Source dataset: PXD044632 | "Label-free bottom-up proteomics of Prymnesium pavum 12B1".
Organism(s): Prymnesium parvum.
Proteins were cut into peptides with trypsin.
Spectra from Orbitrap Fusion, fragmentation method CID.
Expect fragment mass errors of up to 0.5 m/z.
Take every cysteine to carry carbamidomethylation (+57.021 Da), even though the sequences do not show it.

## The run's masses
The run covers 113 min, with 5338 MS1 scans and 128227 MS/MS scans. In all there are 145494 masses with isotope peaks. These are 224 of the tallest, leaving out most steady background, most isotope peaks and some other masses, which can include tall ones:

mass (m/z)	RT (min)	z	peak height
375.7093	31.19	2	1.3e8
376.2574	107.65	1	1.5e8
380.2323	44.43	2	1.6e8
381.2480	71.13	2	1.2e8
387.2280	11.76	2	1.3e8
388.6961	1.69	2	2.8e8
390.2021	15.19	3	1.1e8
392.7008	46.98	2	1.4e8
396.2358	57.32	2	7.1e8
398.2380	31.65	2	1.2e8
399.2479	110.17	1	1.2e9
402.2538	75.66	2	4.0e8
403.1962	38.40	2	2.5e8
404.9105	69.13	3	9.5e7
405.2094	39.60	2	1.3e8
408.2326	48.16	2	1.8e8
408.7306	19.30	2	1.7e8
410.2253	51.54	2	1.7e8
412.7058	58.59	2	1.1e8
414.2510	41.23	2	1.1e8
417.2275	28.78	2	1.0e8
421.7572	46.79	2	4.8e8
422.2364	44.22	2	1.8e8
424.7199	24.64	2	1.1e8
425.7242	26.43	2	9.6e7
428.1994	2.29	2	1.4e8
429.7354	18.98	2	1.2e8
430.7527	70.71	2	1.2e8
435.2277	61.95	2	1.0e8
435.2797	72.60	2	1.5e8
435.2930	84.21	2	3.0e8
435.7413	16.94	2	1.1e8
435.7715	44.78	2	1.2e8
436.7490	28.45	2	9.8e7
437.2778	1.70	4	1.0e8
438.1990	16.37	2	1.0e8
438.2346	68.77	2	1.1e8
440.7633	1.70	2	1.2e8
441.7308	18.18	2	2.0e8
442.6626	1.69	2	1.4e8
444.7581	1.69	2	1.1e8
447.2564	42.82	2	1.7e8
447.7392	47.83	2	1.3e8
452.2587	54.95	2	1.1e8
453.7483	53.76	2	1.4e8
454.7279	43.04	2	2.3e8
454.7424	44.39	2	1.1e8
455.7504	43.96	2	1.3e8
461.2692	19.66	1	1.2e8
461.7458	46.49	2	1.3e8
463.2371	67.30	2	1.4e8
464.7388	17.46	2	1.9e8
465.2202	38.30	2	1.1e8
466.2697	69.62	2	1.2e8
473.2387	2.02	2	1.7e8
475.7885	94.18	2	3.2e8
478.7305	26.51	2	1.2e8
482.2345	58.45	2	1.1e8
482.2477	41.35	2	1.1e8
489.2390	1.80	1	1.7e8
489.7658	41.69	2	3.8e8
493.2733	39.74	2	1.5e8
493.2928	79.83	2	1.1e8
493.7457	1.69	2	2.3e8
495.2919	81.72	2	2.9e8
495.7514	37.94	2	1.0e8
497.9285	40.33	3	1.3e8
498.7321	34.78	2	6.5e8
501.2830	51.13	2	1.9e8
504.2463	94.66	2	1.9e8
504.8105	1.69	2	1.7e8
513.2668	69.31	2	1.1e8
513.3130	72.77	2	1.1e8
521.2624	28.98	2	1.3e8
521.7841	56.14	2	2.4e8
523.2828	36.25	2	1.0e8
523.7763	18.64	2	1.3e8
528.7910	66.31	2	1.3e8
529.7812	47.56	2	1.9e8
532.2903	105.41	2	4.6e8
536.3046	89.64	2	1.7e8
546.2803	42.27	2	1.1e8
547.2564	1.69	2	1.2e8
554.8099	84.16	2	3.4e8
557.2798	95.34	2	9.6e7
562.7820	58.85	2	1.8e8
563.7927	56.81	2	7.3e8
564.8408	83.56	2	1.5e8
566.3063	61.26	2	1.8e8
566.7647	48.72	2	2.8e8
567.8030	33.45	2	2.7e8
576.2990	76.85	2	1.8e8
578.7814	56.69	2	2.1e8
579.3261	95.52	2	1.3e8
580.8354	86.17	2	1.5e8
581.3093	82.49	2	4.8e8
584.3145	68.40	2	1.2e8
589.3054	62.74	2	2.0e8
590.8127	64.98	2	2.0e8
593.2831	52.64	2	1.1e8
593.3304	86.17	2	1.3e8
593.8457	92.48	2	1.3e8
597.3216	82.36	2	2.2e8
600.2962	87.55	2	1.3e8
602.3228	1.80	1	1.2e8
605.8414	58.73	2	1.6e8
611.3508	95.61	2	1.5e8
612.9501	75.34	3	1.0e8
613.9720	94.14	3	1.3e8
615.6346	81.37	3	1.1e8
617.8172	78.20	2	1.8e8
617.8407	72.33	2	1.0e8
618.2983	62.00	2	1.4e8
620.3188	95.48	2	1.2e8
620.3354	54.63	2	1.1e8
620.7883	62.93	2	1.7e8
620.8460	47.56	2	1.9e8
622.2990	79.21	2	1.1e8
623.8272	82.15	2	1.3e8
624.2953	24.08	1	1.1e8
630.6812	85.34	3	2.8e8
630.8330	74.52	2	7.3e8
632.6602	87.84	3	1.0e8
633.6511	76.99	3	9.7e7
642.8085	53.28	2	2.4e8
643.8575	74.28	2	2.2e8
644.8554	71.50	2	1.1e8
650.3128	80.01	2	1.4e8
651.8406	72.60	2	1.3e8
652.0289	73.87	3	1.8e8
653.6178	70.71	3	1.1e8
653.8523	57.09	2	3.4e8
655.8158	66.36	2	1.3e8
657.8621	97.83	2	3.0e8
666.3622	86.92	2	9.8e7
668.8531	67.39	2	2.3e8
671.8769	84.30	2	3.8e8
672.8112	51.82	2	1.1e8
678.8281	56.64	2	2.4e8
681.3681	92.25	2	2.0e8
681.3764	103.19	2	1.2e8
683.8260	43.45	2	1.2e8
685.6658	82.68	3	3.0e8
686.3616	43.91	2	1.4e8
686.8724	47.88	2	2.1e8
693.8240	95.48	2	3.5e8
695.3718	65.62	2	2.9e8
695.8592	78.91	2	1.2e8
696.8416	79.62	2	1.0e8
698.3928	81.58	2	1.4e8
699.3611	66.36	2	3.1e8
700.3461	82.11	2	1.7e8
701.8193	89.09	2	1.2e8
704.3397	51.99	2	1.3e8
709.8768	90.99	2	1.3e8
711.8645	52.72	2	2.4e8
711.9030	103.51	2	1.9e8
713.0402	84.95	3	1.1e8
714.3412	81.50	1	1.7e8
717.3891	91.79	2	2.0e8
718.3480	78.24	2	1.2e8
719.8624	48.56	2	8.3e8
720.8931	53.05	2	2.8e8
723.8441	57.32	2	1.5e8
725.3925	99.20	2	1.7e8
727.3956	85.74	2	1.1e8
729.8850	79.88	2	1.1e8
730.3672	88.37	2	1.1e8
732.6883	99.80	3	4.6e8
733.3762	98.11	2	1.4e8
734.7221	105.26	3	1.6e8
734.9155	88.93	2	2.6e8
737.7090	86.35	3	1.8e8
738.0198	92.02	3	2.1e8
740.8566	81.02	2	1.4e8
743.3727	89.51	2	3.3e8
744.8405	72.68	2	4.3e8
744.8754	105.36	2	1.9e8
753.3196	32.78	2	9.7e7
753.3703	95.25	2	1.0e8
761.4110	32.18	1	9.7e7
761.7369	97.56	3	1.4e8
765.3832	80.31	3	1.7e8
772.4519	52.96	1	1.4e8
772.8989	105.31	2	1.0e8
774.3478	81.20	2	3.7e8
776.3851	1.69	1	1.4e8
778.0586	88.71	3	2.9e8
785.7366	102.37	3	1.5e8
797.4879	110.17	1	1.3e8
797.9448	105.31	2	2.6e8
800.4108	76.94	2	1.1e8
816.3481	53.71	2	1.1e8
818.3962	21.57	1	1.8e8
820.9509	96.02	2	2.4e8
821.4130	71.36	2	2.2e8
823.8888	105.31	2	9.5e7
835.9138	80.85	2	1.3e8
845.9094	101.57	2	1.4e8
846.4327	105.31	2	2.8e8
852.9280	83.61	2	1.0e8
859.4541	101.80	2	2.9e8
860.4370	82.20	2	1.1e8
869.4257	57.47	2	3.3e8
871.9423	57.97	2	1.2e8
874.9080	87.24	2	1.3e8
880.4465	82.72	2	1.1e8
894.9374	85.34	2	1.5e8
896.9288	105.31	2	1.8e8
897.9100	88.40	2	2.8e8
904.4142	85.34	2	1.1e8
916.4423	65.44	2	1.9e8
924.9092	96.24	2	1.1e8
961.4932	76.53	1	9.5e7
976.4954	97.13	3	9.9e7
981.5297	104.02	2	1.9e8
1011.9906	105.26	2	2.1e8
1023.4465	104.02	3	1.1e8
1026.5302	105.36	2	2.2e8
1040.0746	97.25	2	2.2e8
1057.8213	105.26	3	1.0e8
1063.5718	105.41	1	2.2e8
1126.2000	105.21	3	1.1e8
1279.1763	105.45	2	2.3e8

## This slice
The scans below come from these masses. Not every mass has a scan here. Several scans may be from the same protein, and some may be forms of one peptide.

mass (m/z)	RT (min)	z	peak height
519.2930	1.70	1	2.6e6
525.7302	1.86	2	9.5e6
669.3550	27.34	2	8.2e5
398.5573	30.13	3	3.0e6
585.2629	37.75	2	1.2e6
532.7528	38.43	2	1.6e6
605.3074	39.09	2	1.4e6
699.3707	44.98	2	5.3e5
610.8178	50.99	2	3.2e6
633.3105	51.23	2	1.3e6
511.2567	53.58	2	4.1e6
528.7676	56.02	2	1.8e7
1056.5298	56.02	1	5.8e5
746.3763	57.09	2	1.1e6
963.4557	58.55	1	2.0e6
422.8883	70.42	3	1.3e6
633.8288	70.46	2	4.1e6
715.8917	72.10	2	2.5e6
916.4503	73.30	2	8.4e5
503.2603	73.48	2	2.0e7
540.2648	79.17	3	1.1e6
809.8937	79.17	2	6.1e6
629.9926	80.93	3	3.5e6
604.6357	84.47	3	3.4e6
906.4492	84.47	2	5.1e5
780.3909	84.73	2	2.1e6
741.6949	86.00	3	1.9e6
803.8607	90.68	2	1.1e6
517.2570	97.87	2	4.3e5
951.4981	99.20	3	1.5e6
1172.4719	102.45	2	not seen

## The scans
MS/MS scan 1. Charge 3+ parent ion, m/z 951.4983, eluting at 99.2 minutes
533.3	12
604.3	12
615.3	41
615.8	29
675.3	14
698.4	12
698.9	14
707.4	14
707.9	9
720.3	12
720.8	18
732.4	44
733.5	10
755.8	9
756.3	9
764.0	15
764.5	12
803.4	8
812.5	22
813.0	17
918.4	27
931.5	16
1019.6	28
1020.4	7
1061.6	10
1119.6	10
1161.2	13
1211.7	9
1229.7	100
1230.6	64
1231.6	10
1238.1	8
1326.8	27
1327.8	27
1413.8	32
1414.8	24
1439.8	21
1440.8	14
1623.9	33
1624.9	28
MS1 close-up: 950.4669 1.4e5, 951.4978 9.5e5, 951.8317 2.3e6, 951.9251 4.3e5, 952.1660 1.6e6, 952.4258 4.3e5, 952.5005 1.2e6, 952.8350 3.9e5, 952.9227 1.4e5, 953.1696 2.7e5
Putative peptide: VVLTTHPTQYSVSPIPITWGAATADAR, probable
Fragment matches:
1229.7,y12
1230.6,y12 isotope
732.4,y8
615.3,y12^2
1623.9,b15
1413.8,b13
1019.6,y10
1624.9,b15 isotope
1327.8,y25^2
918.4,y9
1326.8,b12
1414.8,b13 isotope
812.5,b15^2
1439.8,y14
720.8,y14^2
764.0,y15^2
707.4,b13^2
1440.8,y14 isotope
675.3,y7
698.4,b13-18^2
533.3,y5
604.3,y6
733.5,y8 isotope
755.8,b14^2
1020.4,y10 isotope

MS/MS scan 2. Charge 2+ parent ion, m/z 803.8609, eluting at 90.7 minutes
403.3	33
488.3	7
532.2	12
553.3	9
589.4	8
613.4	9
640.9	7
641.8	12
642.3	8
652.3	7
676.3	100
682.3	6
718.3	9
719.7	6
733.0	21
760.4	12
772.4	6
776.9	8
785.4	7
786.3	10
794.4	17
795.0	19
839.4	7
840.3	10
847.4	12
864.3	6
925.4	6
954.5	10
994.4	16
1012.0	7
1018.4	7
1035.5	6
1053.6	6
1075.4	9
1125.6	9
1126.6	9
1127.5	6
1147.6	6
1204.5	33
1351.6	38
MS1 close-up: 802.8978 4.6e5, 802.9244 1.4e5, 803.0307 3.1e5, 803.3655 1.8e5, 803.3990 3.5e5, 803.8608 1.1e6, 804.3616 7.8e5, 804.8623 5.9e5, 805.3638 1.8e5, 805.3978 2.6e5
Putative peptide: AALPEMFEEGEPMR, secure
Fragment matches:
676.3,y11^2
1351.6,y11
1204.5,b11
403.3,y3
733.0,y12^2
795.0,p-18^2
994.4,y8
532.2,y4
760.4,b7
847.4,y7
613.4,b6
1125.6,y9
1075.4,b10
718.3,y6
589.4,y5
1018.4,b9

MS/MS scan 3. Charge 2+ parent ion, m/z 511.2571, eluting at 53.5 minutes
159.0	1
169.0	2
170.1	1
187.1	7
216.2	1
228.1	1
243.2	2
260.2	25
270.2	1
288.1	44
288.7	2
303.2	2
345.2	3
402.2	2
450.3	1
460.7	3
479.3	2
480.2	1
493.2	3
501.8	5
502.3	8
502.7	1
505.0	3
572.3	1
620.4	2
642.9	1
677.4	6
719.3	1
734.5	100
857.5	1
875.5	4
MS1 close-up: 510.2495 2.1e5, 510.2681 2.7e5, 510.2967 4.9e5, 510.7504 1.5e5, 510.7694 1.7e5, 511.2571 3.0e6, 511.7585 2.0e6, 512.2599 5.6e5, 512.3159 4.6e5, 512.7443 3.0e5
Putative peptide: TWGGGIM[Oxidation]GVK, secure
Fragment matches:
734.5,y8
288.1,b2
260.2,a2
502.3,p-18^2
677.4,y7
875.5,b9
345.2,b3
460.7,y9^2
620.4,y6
303.2,y3
450.3,y4
719.3,b7
572.3,b6

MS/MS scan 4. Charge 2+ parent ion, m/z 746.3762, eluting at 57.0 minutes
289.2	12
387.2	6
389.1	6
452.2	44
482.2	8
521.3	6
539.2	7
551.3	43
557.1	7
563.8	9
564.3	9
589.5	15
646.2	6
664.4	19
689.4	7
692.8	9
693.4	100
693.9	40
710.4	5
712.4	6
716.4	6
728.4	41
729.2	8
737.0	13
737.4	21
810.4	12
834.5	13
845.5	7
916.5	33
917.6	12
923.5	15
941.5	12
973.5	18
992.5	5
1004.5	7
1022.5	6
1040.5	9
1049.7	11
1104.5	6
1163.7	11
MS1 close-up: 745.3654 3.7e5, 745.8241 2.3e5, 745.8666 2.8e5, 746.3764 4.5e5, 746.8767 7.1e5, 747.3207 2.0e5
Putative peptide: EAQNGGTGLIVYNR, secure
Fragment matches:
452.2,y3
551.3,y4
737.4,p-18^2
664.4,y5
923.5,b10-18
834.5,y7
289.2,y2
941.5,b10
810.4,b9-18
1163.7,y11
1049.7,y10
1040.5,b11
482.2,b5-18
557.1,b6
539.2,b6-18
1022.5,b11-18
992.5,y9

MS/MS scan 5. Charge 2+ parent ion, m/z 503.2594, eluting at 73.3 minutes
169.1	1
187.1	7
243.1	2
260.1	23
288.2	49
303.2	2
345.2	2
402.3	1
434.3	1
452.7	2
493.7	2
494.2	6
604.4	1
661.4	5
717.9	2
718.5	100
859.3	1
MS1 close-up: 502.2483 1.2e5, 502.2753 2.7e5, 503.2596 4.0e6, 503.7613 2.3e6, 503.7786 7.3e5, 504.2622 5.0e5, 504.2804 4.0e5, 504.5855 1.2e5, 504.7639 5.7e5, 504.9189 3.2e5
Compared with scan 3, this peptide measures about 16.00 Da lighter. Recurring here: that scan's b2, b3 and y3. Shifted by that mass, divided by the ion's charge: that scan's y4 to 434.3, y7 to 661.4, y8 to 718.5, y9^2 to 452.7.
Putative peptide: TWGGGIMGVK, secure
Fragment matches:
718.5,y8
288.2,b2
260.1,a2
494.2,p-18^2
661.4,y7
452.7,y9^2
345.2,b3
303.2,y3
434.3,y4

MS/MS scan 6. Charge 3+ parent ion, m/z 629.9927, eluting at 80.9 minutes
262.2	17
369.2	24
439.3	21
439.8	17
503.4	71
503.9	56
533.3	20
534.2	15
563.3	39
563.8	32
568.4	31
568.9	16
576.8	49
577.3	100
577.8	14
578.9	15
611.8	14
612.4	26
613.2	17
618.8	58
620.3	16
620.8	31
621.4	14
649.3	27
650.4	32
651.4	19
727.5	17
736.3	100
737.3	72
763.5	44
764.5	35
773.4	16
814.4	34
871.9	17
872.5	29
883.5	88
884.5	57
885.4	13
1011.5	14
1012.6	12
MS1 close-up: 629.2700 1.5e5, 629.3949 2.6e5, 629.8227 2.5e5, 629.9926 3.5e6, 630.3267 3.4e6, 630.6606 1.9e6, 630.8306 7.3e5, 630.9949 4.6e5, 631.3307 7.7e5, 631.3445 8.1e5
Putative peptide: LRVPPSINQFSNCLDK, secure
Fragment matches:
736.3,y6
577.3,b10^2
883.5,y7
503.4,b9^2
884.5,y7 isotope
763.5,b7
563.3,y9^2 or b5
814.4,b14^2
650.4,b6
620.8,b11^2
649.3,y5
369.2,b3
439.3,b8^2
262.2,y2
871.9,b15^2
1011.5,y8

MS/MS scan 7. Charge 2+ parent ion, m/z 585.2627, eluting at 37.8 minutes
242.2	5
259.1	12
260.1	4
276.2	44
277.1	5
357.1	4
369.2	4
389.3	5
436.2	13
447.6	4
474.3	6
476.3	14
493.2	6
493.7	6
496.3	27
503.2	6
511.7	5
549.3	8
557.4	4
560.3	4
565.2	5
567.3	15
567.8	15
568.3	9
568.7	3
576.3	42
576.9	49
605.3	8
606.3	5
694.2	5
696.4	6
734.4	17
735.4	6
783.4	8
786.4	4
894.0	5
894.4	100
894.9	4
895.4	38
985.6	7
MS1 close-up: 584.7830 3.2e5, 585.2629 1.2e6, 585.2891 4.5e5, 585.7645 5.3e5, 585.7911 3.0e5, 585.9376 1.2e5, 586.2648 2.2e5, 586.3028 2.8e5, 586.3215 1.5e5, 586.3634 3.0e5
Putative peptide: FQCEESTLR, secure
Fragment matches:
894.4,y7
276.2,b2
576.3,p-18^2
734.4,y6
476.3,y4
436.2,b3
259.1,b2-17
605.3,y5
735.4,y6 isotope
565.2,b4
511.7,y8^2
389.3,y3
694.2,b5

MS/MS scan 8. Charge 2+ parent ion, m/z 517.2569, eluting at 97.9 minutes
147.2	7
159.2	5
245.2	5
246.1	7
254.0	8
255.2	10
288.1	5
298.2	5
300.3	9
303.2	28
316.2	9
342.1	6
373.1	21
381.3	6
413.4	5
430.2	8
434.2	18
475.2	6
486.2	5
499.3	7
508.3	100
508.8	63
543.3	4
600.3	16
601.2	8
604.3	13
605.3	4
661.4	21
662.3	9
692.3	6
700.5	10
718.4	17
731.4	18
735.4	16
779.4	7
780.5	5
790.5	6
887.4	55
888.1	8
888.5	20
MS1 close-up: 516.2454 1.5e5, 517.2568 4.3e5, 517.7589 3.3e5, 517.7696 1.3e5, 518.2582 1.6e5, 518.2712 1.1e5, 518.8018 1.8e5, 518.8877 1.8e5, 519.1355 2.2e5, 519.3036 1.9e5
Relative to scan 5, this peptide measures about 27.99 Da heavier. The peaks in common include scan 5's y3, y4, y7 and y8. Shifted by that mass: scan 5's b2 to 316.2, b3 to 373.1.
Putative peptide: [Formyl]-TWGGGIMGVK, probable
Fragment matches:
508.3,p-18^2
887.4,b9
303.2,y3
373.1,b3
661.4,y7
434.2,y4
731.4,b7
718.4,y8
600.3,b6
604.3,y6
662.3,y7 isotope
316.2,b2
601.2,b6 isotope
430.2,b4
147.2,y1
246.1,y2
159.2,imm. W
298.2,b2-18
288.1,a2
605.3,y6 isotope

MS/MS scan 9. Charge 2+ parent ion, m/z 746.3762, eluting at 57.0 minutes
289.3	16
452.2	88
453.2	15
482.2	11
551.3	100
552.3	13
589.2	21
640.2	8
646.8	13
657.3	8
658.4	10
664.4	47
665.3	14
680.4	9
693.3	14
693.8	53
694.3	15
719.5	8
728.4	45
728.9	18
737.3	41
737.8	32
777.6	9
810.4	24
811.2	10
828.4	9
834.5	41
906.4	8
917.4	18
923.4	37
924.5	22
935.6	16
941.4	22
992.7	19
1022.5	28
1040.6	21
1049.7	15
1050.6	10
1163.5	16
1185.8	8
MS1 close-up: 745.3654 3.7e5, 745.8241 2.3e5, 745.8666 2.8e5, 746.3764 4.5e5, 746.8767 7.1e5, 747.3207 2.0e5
Same precursor as scan 4 and at about the same time. Shared peaks include that scan's y2, y3, y4, y5, y7, y9, y10 and y11.
Putative peptide: EAQNGGTGLIVYNR, secure
Fragment matches:
551.3,y4
452.2,y3
664.4,y5
737.3,p-18^2
834.5,y7
923.4,b10-18
1022.5,b11-18
810.4,b9-18
941.4,b10
1040.6,b11
992.7,y9
289.3,y2
1163.5,y11
935.6,y8
453.2,y3 isotope
1049.7,y10
665.3,y5 isotope
552.3,y4 isotope
482.2,b5-18
658.4,b7
1050.6,y10 isotope
811.2,b9-18 isotope
828.4,b9
777.6,y6
640.2,b7-18

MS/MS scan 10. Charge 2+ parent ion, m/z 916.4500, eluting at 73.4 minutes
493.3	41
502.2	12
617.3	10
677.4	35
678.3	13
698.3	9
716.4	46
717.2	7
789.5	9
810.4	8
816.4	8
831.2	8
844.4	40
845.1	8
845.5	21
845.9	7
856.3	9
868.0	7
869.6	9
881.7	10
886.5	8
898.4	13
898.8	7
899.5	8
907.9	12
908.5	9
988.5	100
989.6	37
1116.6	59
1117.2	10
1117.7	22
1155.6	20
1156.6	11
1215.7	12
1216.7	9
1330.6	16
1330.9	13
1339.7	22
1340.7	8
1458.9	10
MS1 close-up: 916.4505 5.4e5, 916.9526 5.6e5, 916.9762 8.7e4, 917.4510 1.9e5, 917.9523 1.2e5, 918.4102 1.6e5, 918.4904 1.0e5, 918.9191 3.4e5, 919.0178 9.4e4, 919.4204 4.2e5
Putative peptide: AAACGADVQPTIAISVCK, secure
Fragment matches:
988.5,y9
1116.6,y10
716.4,b8
493.3,y4
844.4,b9
989.6,y9 isotope
677.4,y6
1339.7,b14
1155.6,b12
1330.6,y12
678.3,y6 isotope
1215.7,y11
502.2,b6
1156.6,b12 isotope
617.3,b7
1458.9,y14
1216.7,y11 isotope
698.3,b8-18
1340.7,b14 isotope
816.4,a9
810.4,y15^2

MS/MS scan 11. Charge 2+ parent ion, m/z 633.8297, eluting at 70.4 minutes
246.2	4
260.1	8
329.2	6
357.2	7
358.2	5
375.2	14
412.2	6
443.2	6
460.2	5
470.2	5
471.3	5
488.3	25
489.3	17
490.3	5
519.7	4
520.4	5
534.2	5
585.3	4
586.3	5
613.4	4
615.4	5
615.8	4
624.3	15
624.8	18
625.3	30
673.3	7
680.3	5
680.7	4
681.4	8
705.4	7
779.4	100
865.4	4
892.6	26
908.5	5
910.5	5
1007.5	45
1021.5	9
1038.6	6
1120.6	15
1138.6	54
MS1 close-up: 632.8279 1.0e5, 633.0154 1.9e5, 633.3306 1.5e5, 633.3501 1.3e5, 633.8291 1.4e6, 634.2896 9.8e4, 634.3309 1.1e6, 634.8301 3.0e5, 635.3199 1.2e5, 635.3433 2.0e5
Putative peptide: KMDIPYCIVK, secure
Fragment matches:
779.4,y6
1138.6,y9
1007.5,y8
892.6,y7
488.3,b4
624.8,p-18^2
1120.6,b9
375.2,b3
1021.5,b8
260.1,b2
357.2,b3-18
471.3,b4-17
470.2,b4-18
908.5,b7
460.2,a4
246.2,y2
585.3,b5

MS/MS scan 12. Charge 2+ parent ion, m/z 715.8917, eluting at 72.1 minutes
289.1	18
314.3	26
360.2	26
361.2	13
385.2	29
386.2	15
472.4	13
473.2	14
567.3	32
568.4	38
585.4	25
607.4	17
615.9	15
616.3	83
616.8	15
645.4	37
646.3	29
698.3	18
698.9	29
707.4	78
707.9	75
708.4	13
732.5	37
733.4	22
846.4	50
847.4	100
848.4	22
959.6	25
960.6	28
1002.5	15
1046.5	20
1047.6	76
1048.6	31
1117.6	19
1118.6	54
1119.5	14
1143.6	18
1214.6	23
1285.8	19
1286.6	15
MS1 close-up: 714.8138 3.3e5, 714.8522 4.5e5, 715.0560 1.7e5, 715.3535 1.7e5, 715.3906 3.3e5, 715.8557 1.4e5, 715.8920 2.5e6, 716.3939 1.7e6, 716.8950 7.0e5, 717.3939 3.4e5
Putative peptide: TVLASINSGDIAAAK, secure
Fragment matches:
707.4,p-18^2
846.4,y9
645.4,y7
732.5,y8
567.3,b6-18
385.2,b4
360.2,y4
314.3,b3
585.4,b6
959.6,y10
733.4,y8 isotope
1046.5,y11
1117.6,y12
289.1,y3
615.9,y13^2
473.2,y5
472.4,b5

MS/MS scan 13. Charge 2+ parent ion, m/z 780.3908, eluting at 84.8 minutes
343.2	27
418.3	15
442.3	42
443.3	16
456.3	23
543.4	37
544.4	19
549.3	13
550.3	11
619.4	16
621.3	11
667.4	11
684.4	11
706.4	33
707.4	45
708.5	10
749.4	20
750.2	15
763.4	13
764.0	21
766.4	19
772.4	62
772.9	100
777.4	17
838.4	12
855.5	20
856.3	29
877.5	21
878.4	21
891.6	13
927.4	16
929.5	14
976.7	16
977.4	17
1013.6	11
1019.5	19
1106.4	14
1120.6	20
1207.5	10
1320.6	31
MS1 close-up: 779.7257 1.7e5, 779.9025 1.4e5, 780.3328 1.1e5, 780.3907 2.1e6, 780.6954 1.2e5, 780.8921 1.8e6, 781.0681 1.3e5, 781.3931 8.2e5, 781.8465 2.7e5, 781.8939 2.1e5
Putative peptide: LQLTEVQQAMDAGR, probable
Fragment matches:
456.3,b4
418.3,y4
549.3,y5
667.4,b6-17
684.4,b6

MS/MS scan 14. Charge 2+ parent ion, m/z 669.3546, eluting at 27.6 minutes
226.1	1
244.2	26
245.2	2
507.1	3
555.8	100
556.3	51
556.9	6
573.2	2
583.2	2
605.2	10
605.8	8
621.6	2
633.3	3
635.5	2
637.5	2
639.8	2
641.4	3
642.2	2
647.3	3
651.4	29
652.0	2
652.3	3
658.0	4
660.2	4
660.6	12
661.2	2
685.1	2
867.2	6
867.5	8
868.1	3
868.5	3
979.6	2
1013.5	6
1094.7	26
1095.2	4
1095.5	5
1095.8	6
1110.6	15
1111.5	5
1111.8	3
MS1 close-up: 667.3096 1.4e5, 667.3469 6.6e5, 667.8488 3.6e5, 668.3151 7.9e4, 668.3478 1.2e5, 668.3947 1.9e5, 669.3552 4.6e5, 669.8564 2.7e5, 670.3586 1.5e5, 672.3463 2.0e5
Putative peptide: KVPPPAPYEDPK, secure
Fragment matches:
555.8,y10^2
651.4,y5
244.2,y2
1094.7,b10
1110.6,y10
660.6,p-18^2
605.2,y11^2
1013.5,y9
1111.5,y10 isotope
633.3,y5-18
979.6,b9

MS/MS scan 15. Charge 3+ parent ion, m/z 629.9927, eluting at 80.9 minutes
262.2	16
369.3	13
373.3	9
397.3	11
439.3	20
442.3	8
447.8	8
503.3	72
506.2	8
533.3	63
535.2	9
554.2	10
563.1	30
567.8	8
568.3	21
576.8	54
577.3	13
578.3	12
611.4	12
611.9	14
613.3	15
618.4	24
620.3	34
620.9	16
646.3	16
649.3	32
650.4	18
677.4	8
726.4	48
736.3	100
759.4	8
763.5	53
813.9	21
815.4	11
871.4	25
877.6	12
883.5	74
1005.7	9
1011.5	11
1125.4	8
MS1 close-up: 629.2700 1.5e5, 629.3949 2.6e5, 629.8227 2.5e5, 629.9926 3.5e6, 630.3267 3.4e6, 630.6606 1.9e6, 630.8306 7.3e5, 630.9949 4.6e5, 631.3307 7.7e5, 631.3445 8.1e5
Same precursor as scan 6 and at about the same time. The peaks in common include scan 6's b9^2, b10^2, b14^2, y2, y5, y6, y7 and y8.
Putative peptide: LRVPPSINQFSNCLDK, secure
Fragment matches:
736.3,y6
883.5,y7
503.3,b9^2
576.8,b10^2
763.5,b7
620.3,b11^2 or y10^2
649.3,y5
563.1,y9^2
871.4,b15^2
813.9,b14^2
439.3,b8^2
262.2,y2
369.3,b3
877.6,b8
1011.5,y8
554.2,y9-18^2
535.2,y4
1005.7,b9
567.8,b10-18^2
677.4,b12^2
442.3,y7^2
506.2,y8^2
1125.4,y9

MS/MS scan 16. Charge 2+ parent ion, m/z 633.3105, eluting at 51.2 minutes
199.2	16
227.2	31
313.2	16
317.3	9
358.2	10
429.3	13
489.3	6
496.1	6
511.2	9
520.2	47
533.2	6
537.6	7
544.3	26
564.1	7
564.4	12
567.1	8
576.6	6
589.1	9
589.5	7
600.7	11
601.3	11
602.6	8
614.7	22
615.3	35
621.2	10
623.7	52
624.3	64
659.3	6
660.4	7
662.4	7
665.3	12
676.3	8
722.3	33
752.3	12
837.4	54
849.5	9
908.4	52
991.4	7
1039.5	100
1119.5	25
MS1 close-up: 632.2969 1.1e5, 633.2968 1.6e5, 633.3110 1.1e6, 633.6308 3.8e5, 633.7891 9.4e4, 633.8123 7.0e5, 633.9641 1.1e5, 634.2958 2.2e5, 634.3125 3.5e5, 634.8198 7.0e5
Putative peptide: ILMADGTCSAVK, secure
Fragment matches:
1039.5,y10
624.3,p-18^2
837.4,y8
908.4,y9
520.2,y10^2
722.3,y7
227.2,b2
544.3,b5
1119.5,b11
199.2,a2
429.3,b4
665.3,y6
564.4,y5
601.3,b6
358.2,b3
317.3,y3
576.6,y11^2

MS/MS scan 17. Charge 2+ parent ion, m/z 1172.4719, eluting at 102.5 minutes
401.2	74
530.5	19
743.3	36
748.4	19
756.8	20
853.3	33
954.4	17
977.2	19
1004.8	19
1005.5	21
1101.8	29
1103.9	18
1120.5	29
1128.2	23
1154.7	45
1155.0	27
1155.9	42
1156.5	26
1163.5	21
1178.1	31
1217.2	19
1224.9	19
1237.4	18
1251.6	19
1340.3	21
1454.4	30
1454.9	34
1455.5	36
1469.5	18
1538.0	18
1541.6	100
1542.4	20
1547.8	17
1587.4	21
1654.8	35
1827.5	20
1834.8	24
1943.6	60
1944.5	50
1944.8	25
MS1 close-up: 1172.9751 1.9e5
Putative peptide: GDWEAMLSGDYDCTGEGVPER, probable
Fragment matches:
1541.6,y14
401.2,y3
1943.6,b18
1944.5,b18 isotope
743.3,y7
1654.8,y15
1454.9,y13
1163.5,p-18^2
1340.3,b12
1542.4,y14 isotope

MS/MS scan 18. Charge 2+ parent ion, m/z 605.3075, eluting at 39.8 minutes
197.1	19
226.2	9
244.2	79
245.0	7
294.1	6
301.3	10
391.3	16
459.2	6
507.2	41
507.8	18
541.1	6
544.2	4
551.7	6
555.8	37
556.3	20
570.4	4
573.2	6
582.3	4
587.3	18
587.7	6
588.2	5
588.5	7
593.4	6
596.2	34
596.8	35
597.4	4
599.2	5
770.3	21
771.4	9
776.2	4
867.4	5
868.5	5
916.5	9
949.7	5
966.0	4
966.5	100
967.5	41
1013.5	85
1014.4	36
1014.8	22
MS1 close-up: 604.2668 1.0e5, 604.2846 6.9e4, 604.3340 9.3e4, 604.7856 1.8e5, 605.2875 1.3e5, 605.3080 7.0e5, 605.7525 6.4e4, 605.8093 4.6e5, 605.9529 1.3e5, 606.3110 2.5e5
Against scan 14, this peptide measures about 128.09 Da lighter. The peaks in common include that scan's y2, y9 and y10^2. Shifted by that mass: scan 14's b10 to 966.5 (b9 here).
Putative peptide: VPPPAPYEDPK, secure
Fragment matches:
966.5,b9
1013.5,y9
244.2,y2
967.5,b9 isotope
507.2,y9^2
555.8,y10^2
1014.4,y9 isotope
596.8,p-18^2
197.1,b2
391.3,b4
916.5,y8
226.2,y2-18
294.1,b3

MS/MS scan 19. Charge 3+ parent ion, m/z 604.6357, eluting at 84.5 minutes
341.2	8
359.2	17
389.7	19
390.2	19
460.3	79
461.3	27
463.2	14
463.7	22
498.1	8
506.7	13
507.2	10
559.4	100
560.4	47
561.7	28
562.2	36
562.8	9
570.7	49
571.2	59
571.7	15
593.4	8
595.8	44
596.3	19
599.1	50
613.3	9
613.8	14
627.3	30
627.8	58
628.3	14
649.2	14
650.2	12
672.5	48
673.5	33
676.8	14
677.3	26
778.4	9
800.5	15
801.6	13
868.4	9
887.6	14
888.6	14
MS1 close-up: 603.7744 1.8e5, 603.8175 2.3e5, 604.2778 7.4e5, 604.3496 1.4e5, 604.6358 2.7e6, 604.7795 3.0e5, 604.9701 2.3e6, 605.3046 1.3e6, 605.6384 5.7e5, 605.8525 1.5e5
Putative peptide: [Gln->pyro-Glu]-QEDRHEFSQLVTAIR, secure
Fragment matches:
559.4,y5
460.3,y4
571.2,b9^2
672.5,y6
560.4,y5 isotope
627.3,b10^2
561.7,b9-18^2 or y14-18^3
461.3,y4 isotope
677.3,b11^2
463.7,b7^2
389.7,b6^2
359.2,y3
800.5,y7
649.2,b5
887.6,y8
506.7,b8^2
341.2,y3-18

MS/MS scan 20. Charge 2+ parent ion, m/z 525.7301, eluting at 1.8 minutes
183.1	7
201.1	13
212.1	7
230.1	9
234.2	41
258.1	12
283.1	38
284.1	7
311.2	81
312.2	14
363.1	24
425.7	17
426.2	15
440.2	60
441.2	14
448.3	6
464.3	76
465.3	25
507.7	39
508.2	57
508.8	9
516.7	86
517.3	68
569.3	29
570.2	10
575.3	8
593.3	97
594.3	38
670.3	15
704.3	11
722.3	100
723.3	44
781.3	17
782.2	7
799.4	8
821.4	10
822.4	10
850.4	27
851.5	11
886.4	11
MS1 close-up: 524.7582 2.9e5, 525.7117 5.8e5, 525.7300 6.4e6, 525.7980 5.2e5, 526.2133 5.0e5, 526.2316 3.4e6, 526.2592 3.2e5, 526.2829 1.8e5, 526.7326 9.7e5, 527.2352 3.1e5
Putative peptide: EAGAEETESK, secure
Fragment matches:
722.3,y6
593.3,y5
516.7,p-18^2
311.2,b4-18
464.3,y4
440.2,b5-18
723.3,y6 isotope
234.2,y2
594.3,y5 isotope
569.3,b6-18
850.4,y8
465.3,y4 isotope
363.1,y3
425.7,y8^2
670.3,b7-18
441.2,b5-18 isotope
201.1,b2
258.1,b3
704.3,y6-18
851.5,y8 isotope
886.4,b9-18
570.2,b6-18 isotope
230.1,a3
799.4,b8-18
575.3,y5-18
183.1,b2-18

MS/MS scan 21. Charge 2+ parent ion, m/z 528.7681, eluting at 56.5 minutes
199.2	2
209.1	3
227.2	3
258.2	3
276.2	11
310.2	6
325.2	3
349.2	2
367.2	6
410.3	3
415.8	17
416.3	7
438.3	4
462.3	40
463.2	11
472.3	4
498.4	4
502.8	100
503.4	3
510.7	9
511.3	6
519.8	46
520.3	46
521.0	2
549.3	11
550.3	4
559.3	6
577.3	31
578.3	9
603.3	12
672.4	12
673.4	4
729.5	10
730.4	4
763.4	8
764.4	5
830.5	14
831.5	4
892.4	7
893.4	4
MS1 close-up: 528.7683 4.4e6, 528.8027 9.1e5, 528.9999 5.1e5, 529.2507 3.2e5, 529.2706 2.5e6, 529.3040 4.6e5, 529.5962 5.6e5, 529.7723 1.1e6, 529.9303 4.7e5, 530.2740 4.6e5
Putative peptide: EPTGPIWEK, probable
Fragment matches:
519.8,p-18^2
462.3,y3
577.3,b6-18
415.8,y7^2
830.5,y7
672.4,y5
276.2,y2
463.2,y3 isotope
729.5,y6
578.3,b6-18 isotope
763.4,b7-18
892.4,b8-18
310.2,b3-18
367.2,b4-18
764.4,b7-18 isotope
730.4,y6 isotope
673.4,y5 isotope
893.4,b8-18 isotope
831.5,y7 isotope
227.2,b2
209.1,b2-18
258.2,y2-18
199.2,a2

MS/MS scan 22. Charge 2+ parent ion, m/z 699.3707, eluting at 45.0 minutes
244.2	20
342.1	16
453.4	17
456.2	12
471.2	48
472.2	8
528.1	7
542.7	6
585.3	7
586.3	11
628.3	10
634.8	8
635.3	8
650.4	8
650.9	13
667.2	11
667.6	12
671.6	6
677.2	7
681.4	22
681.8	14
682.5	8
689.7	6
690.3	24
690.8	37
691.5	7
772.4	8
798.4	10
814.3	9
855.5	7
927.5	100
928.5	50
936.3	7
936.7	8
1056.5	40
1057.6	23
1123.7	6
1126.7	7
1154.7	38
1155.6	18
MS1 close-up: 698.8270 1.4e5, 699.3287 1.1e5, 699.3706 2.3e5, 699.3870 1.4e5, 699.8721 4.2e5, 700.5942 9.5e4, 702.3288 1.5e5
Putative peptide: AAAKEPTGPIWEK, probable
Fragment matches:
927.5,y8
928.5,y8 isotope
471.2,b5
1056.5,y9
690.8,p-18^2
1057.6,y9 isotope
453.4,b5-18
342.1,b4
628.3,y11^2
936.7,b10
472.2,b5 isotope

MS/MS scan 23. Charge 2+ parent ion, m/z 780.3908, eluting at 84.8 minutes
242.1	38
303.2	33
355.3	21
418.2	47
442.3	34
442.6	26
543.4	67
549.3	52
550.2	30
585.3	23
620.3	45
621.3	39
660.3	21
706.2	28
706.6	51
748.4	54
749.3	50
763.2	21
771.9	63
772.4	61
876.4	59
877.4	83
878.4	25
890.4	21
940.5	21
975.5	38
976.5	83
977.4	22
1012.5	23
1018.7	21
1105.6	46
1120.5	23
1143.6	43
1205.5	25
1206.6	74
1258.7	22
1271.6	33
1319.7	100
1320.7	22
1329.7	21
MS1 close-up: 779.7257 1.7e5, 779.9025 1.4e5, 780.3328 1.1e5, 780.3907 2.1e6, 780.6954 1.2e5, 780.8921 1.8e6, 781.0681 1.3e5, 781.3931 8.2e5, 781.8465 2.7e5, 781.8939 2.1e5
Putative peptide: LQLTEVQQAMDAGR, secure
Fragment matches:
876.4,y8
748.4,y7
549.3,y5
418.2,y4
620.3,y6
242.1,b2
975.5,y9
303.2,y3
1205.5,y11
585.3,b5
355.3,b3
940.5,b8
660.3,y12^2

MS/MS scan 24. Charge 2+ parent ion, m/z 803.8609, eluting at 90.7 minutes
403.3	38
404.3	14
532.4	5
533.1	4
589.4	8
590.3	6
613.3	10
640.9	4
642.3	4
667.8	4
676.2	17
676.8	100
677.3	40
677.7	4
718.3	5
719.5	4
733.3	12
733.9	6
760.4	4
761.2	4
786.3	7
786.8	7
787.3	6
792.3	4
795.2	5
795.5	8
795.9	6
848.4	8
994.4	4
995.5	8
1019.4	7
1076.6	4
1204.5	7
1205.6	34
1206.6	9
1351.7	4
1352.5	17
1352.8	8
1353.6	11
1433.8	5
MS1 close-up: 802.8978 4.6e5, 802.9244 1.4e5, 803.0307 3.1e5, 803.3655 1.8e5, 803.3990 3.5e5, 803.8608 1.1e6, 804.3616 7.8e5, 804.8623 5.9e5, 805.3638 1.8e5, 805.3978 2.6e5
The same precursor as scan 2 and at about the same time. Shared peaks include that scan's b11, y3, y4, y5, y6, y8, y11 and y11^2.
Putative peptide: AALPEMFEEGEPMR, secure
Fragment matches:
403.3,y3
676.2,y11^2
404.3,y3 isotope
613.3,b6
589.4,y5
1204.5,b11
532.4,y4
718.3,y6
1351.7,y11
994.4,y8
760.4,b7

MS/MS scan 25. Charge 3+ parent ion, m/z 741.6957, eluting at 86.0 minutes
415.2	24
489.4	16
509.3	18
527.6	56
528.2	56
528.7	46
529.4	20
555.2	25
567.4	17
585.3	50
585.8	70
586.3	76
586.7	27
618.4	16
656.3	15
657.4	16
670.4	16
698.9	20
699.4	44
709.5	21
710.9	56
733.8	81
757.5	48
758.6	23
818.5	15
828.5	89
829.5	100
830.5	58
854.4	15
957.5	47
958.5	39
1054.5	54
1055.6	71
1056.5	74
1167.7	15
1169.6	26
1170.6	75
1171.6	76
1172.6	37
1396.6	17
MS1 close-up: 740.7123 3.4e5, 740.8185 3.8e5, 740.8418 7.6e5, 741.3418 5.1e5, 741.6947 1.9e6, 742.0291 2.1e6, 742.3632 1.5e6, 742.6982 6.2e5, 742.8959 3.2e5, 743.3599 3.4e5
Putative peptide: LTTHPSNFGVDPEPIEWGAR, probable
Fragment matches:
828.5,y7
1055.6,y19^2
1054.5,y9 or b10
585.3,y10^2 or b11^2
957.5,y8
1169.6,y10 or b11
618.4,y5
489.4,y4
670.4,y18^3

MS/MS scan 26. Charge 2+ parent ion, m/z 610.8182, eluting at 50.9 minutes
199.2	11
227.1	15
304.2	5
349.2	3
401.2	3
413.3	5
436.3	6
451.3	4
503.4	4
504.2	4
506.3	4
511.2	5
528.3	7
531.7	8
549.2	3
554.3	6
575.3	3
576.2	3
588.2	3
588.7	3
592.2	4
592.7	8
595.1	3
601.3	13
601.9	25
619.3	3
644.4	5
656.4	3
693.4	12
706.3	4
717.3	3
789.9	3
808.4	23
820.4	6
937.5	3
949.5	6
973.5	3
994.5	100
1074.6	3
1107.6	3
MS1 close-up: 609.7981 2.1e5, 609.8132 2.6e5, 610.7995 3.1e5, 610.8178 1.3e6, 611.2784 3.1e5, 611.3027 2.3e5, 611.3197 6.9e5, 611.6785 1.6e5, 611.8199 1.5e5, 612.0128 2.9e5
Putative peptide: ILGEDGSLSTTK, secure
Fragment matches:
994.5,y10
601.9,p-18^2
808.4,y8
227.1,b2
693.4,y7
199.2,a2
528.3,b5
554.3,y11^2
436.3,y4
413.3,b4
644.4,a7
511.2,b5-17
1107.6,y11
1074.6,b11
619.3,y6-17
937.5,y9
549.2,y5
973.5,b10
349.2,y3

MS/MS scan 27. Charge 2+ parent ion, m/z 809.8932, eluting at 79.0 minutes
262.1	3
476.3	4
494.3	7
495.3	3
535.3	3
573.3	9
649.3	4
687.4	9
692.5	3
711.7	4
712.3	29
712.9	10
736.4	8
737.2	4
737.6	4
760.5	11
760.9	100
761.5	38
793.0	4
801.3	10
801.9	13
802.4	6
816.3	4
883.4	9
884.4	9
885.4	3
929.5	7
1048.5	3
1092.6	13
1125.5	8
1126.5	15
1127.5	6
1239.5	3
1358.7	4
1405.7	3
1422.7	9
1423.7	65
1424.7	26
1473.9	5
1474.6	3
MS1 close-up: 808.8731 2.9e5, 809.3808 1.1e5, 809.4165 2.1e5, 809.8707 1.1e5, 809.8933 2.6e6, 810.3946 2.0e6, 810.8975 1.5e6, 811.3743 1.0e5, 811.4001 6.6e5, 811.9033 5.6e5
Compared with scan 6, the neutral mass is about 269.18 Da lighter. Shared peaks include scan 6's y2, y5 and y7. Moved by the same mass: that scan's b7 to 494.3 (b5 here).
Putative peptide: VPPSINQFSNCLDK, probable
Fragment matches:
712.3,y12^2
760.5,y13^2
883.4,y7
1422.7,y12
736.4,b7 or y6
1125.5,y9
494.3,b5
476.3,b5-18
649.3,y5
535.3,y4
1405.7,y12-17
495.3,b5 isotope
262.1,y2

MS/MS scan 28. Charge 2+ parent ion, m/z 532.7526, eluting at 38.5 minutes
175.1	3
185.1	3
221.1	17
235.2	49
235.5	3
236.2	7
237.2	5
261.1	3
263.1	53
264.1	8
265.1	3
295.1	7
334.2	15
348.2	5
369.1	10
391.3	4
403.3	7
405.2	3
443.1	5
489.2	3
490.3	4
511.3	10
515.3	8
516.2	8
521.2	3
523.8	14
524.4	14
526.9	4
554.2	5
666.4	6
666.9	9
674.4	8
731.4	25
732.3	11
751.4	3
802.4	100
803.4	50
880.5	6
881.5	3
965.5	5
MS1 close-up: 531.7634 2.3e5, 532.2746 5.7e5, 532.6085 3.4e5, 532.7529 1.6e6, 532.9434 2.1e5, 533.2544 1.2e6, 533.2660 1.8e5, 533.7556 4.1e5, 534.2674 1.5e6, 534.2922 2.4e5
Putative peptide: VYAGYYSGGK, secure
Fragment matches:
802.4,y8
263.1,b2
803.4,y8 isotope
235.2,a2
731.4,y7
334.2,b3
523.8,p-18^2
732.3,y7 isotope
511.3,y5
674.4,y6
554.2,b5
348.2,y4
965.5,y9
391.3,b4
261.1,y3

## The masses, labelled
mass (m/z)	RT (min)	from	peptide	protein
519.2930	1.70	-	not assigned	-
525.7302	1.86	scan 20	EAGAEETESK	60S ribosomal protein L7a (A0AB34J8A0)
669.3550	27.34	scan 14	KVPPPAPYEDPK	60S ribosomal protein L7a (A0AB34J8A0)
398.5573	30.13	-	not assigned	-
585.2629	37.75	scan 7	FQCEESTLR	GTP cyclohydrolase II (A0AB34K846)
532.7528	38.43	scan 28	VYAGYYSGGK	GTP cyclohydrolase II (A0AB34K846)
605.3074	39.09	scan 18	VPPPAPYEDPK	60S ribosomal protein L7a (A0AB34J8A0)
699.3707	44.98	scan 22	AAAKEPTGPIWEK	60S ribosomal protein L7a (A0AB34J8A0)
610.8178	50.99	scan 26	ILGEDGSLSTTK	GTP cyclohydrolase II (A0AB34K846)
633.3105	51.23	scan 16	ILMADGTCSAVK	GTP cyclohydrolase II (A0AB34K846)
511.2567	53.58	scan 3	TWGGGIM[Oxidation]GVK	60S ribosomal protein L7a (A0AB34J8A0)
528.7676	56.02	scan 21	EPTGPIWEK	60S ribosomal protein L7a (A0AB34J8A0)
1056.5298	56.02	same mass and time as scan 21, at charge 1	EPTGPIWEK	60S ribosomal protein L7a (A0AB34J8A0)
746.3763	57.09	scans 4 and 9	EAQNGGTGLIVYNR	GTP cyclohydrolase II (A0AB34K846)
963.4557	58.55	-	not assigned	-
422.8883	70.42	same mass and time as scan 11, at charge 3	KMDIPYCIVK	60S ribosomal protein L7a (A0AB34J8A0)
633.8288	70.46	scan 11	KMDIPYCIVK	60S ribosomal protein L7a (A0AB34J8A0)
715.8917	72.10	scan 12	TVLASINSGDIAAAK	Nicotinamide phosphoribosyltransferase (A0AB34IIR9)
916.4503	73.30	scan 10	AAACGADVQPTIAISVCK	GTP cyclohydrolase II (A0AB34K846)
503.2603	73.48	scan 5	TWGGGIMGVK	60S ribosomal protein L7a (A0AB34J8A0)
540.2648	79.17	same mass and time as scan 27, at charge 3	VPPSINQFSNCLDK	60S ribosomal protein L7a (A0AB34J8A0)
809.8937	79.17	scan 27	VPPSINQFSNCLDK	60S ribosomal protein L7a (A0AB34J8A0)
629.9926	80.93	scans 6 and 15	LRVPPSINQFSNCLDK	60S ribosomal protein L7a (A0AB34J8A0)
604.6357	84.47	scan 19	[Gln->pyro-Glu]-QEDRHEFSQLVTAIR	60S ribosomal protein L7a (A0AB34J8A0)
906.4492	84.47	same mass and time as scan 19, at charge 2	[Gln->pyro-Glu]-QEDRHEFSQLVTAIR	60S ribosomal protein L7a (A0AB34J8A0)
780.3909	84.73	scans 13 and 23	LQLTEVQQAMDAGR	GTP cyclohydrolase II (A0AB34K846)
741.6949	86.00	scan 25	LTTHPSNFGVDPEPIEWGAR	GTP cyclohydrolase II (A0AB34K846)
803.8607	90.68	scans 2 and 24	AALPEMFEEGEPMR	Nicotinamide phosphoribosyltransferase (A0AB34IIR9)
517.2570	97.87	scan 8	[Formyl]-TWGGGIMGVK	60S ribosomal protein L7a (A0AB34J8A0)
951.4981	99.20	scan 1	VVLTTHPTQYSVSPIPITWGAATADAR	GTP cyclohydrolase II (A0AB34K846)
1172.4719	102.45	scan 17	GDWEAMLSGDYDCTGEGVPER	Nicotinamide phosphoribosyltransferase (A0AB34IIR9)

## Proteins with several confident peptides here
- Scans 1, 4, 7, 9, 10, 13, 16, 23, 25, 26 and 28: 9 peptides of GTP cyclohydrolase II (AB1Y20_001569, A0AB34K846). These scans cover residues 13-32, 158-169, 185-193, 420-446, 531-562, 569-580, 687-700 and 805-814 of its 832 residues.
- Scans 2, 12, 17 and 24: 3 peptides of Nicotinamide phosphoribosyltransferase (AB1Y20_014084, A0AB34IIR9). These scans cover residues 378-398, 708-721 and 1007-1021 of its 1032 residues.
- Scans 3, 5, 6, 8, 11, 14, 15, 18, 19, 20, 21, 22 and 27: 10 peptides of 60S ribosomal protein L7a (AB1Y20_004130, A0AB34J8A0). These scans cover residues 11-22, 25-37, 77-92, 125-134, 180-189, 213-227 and 240-249 of its 271 residues.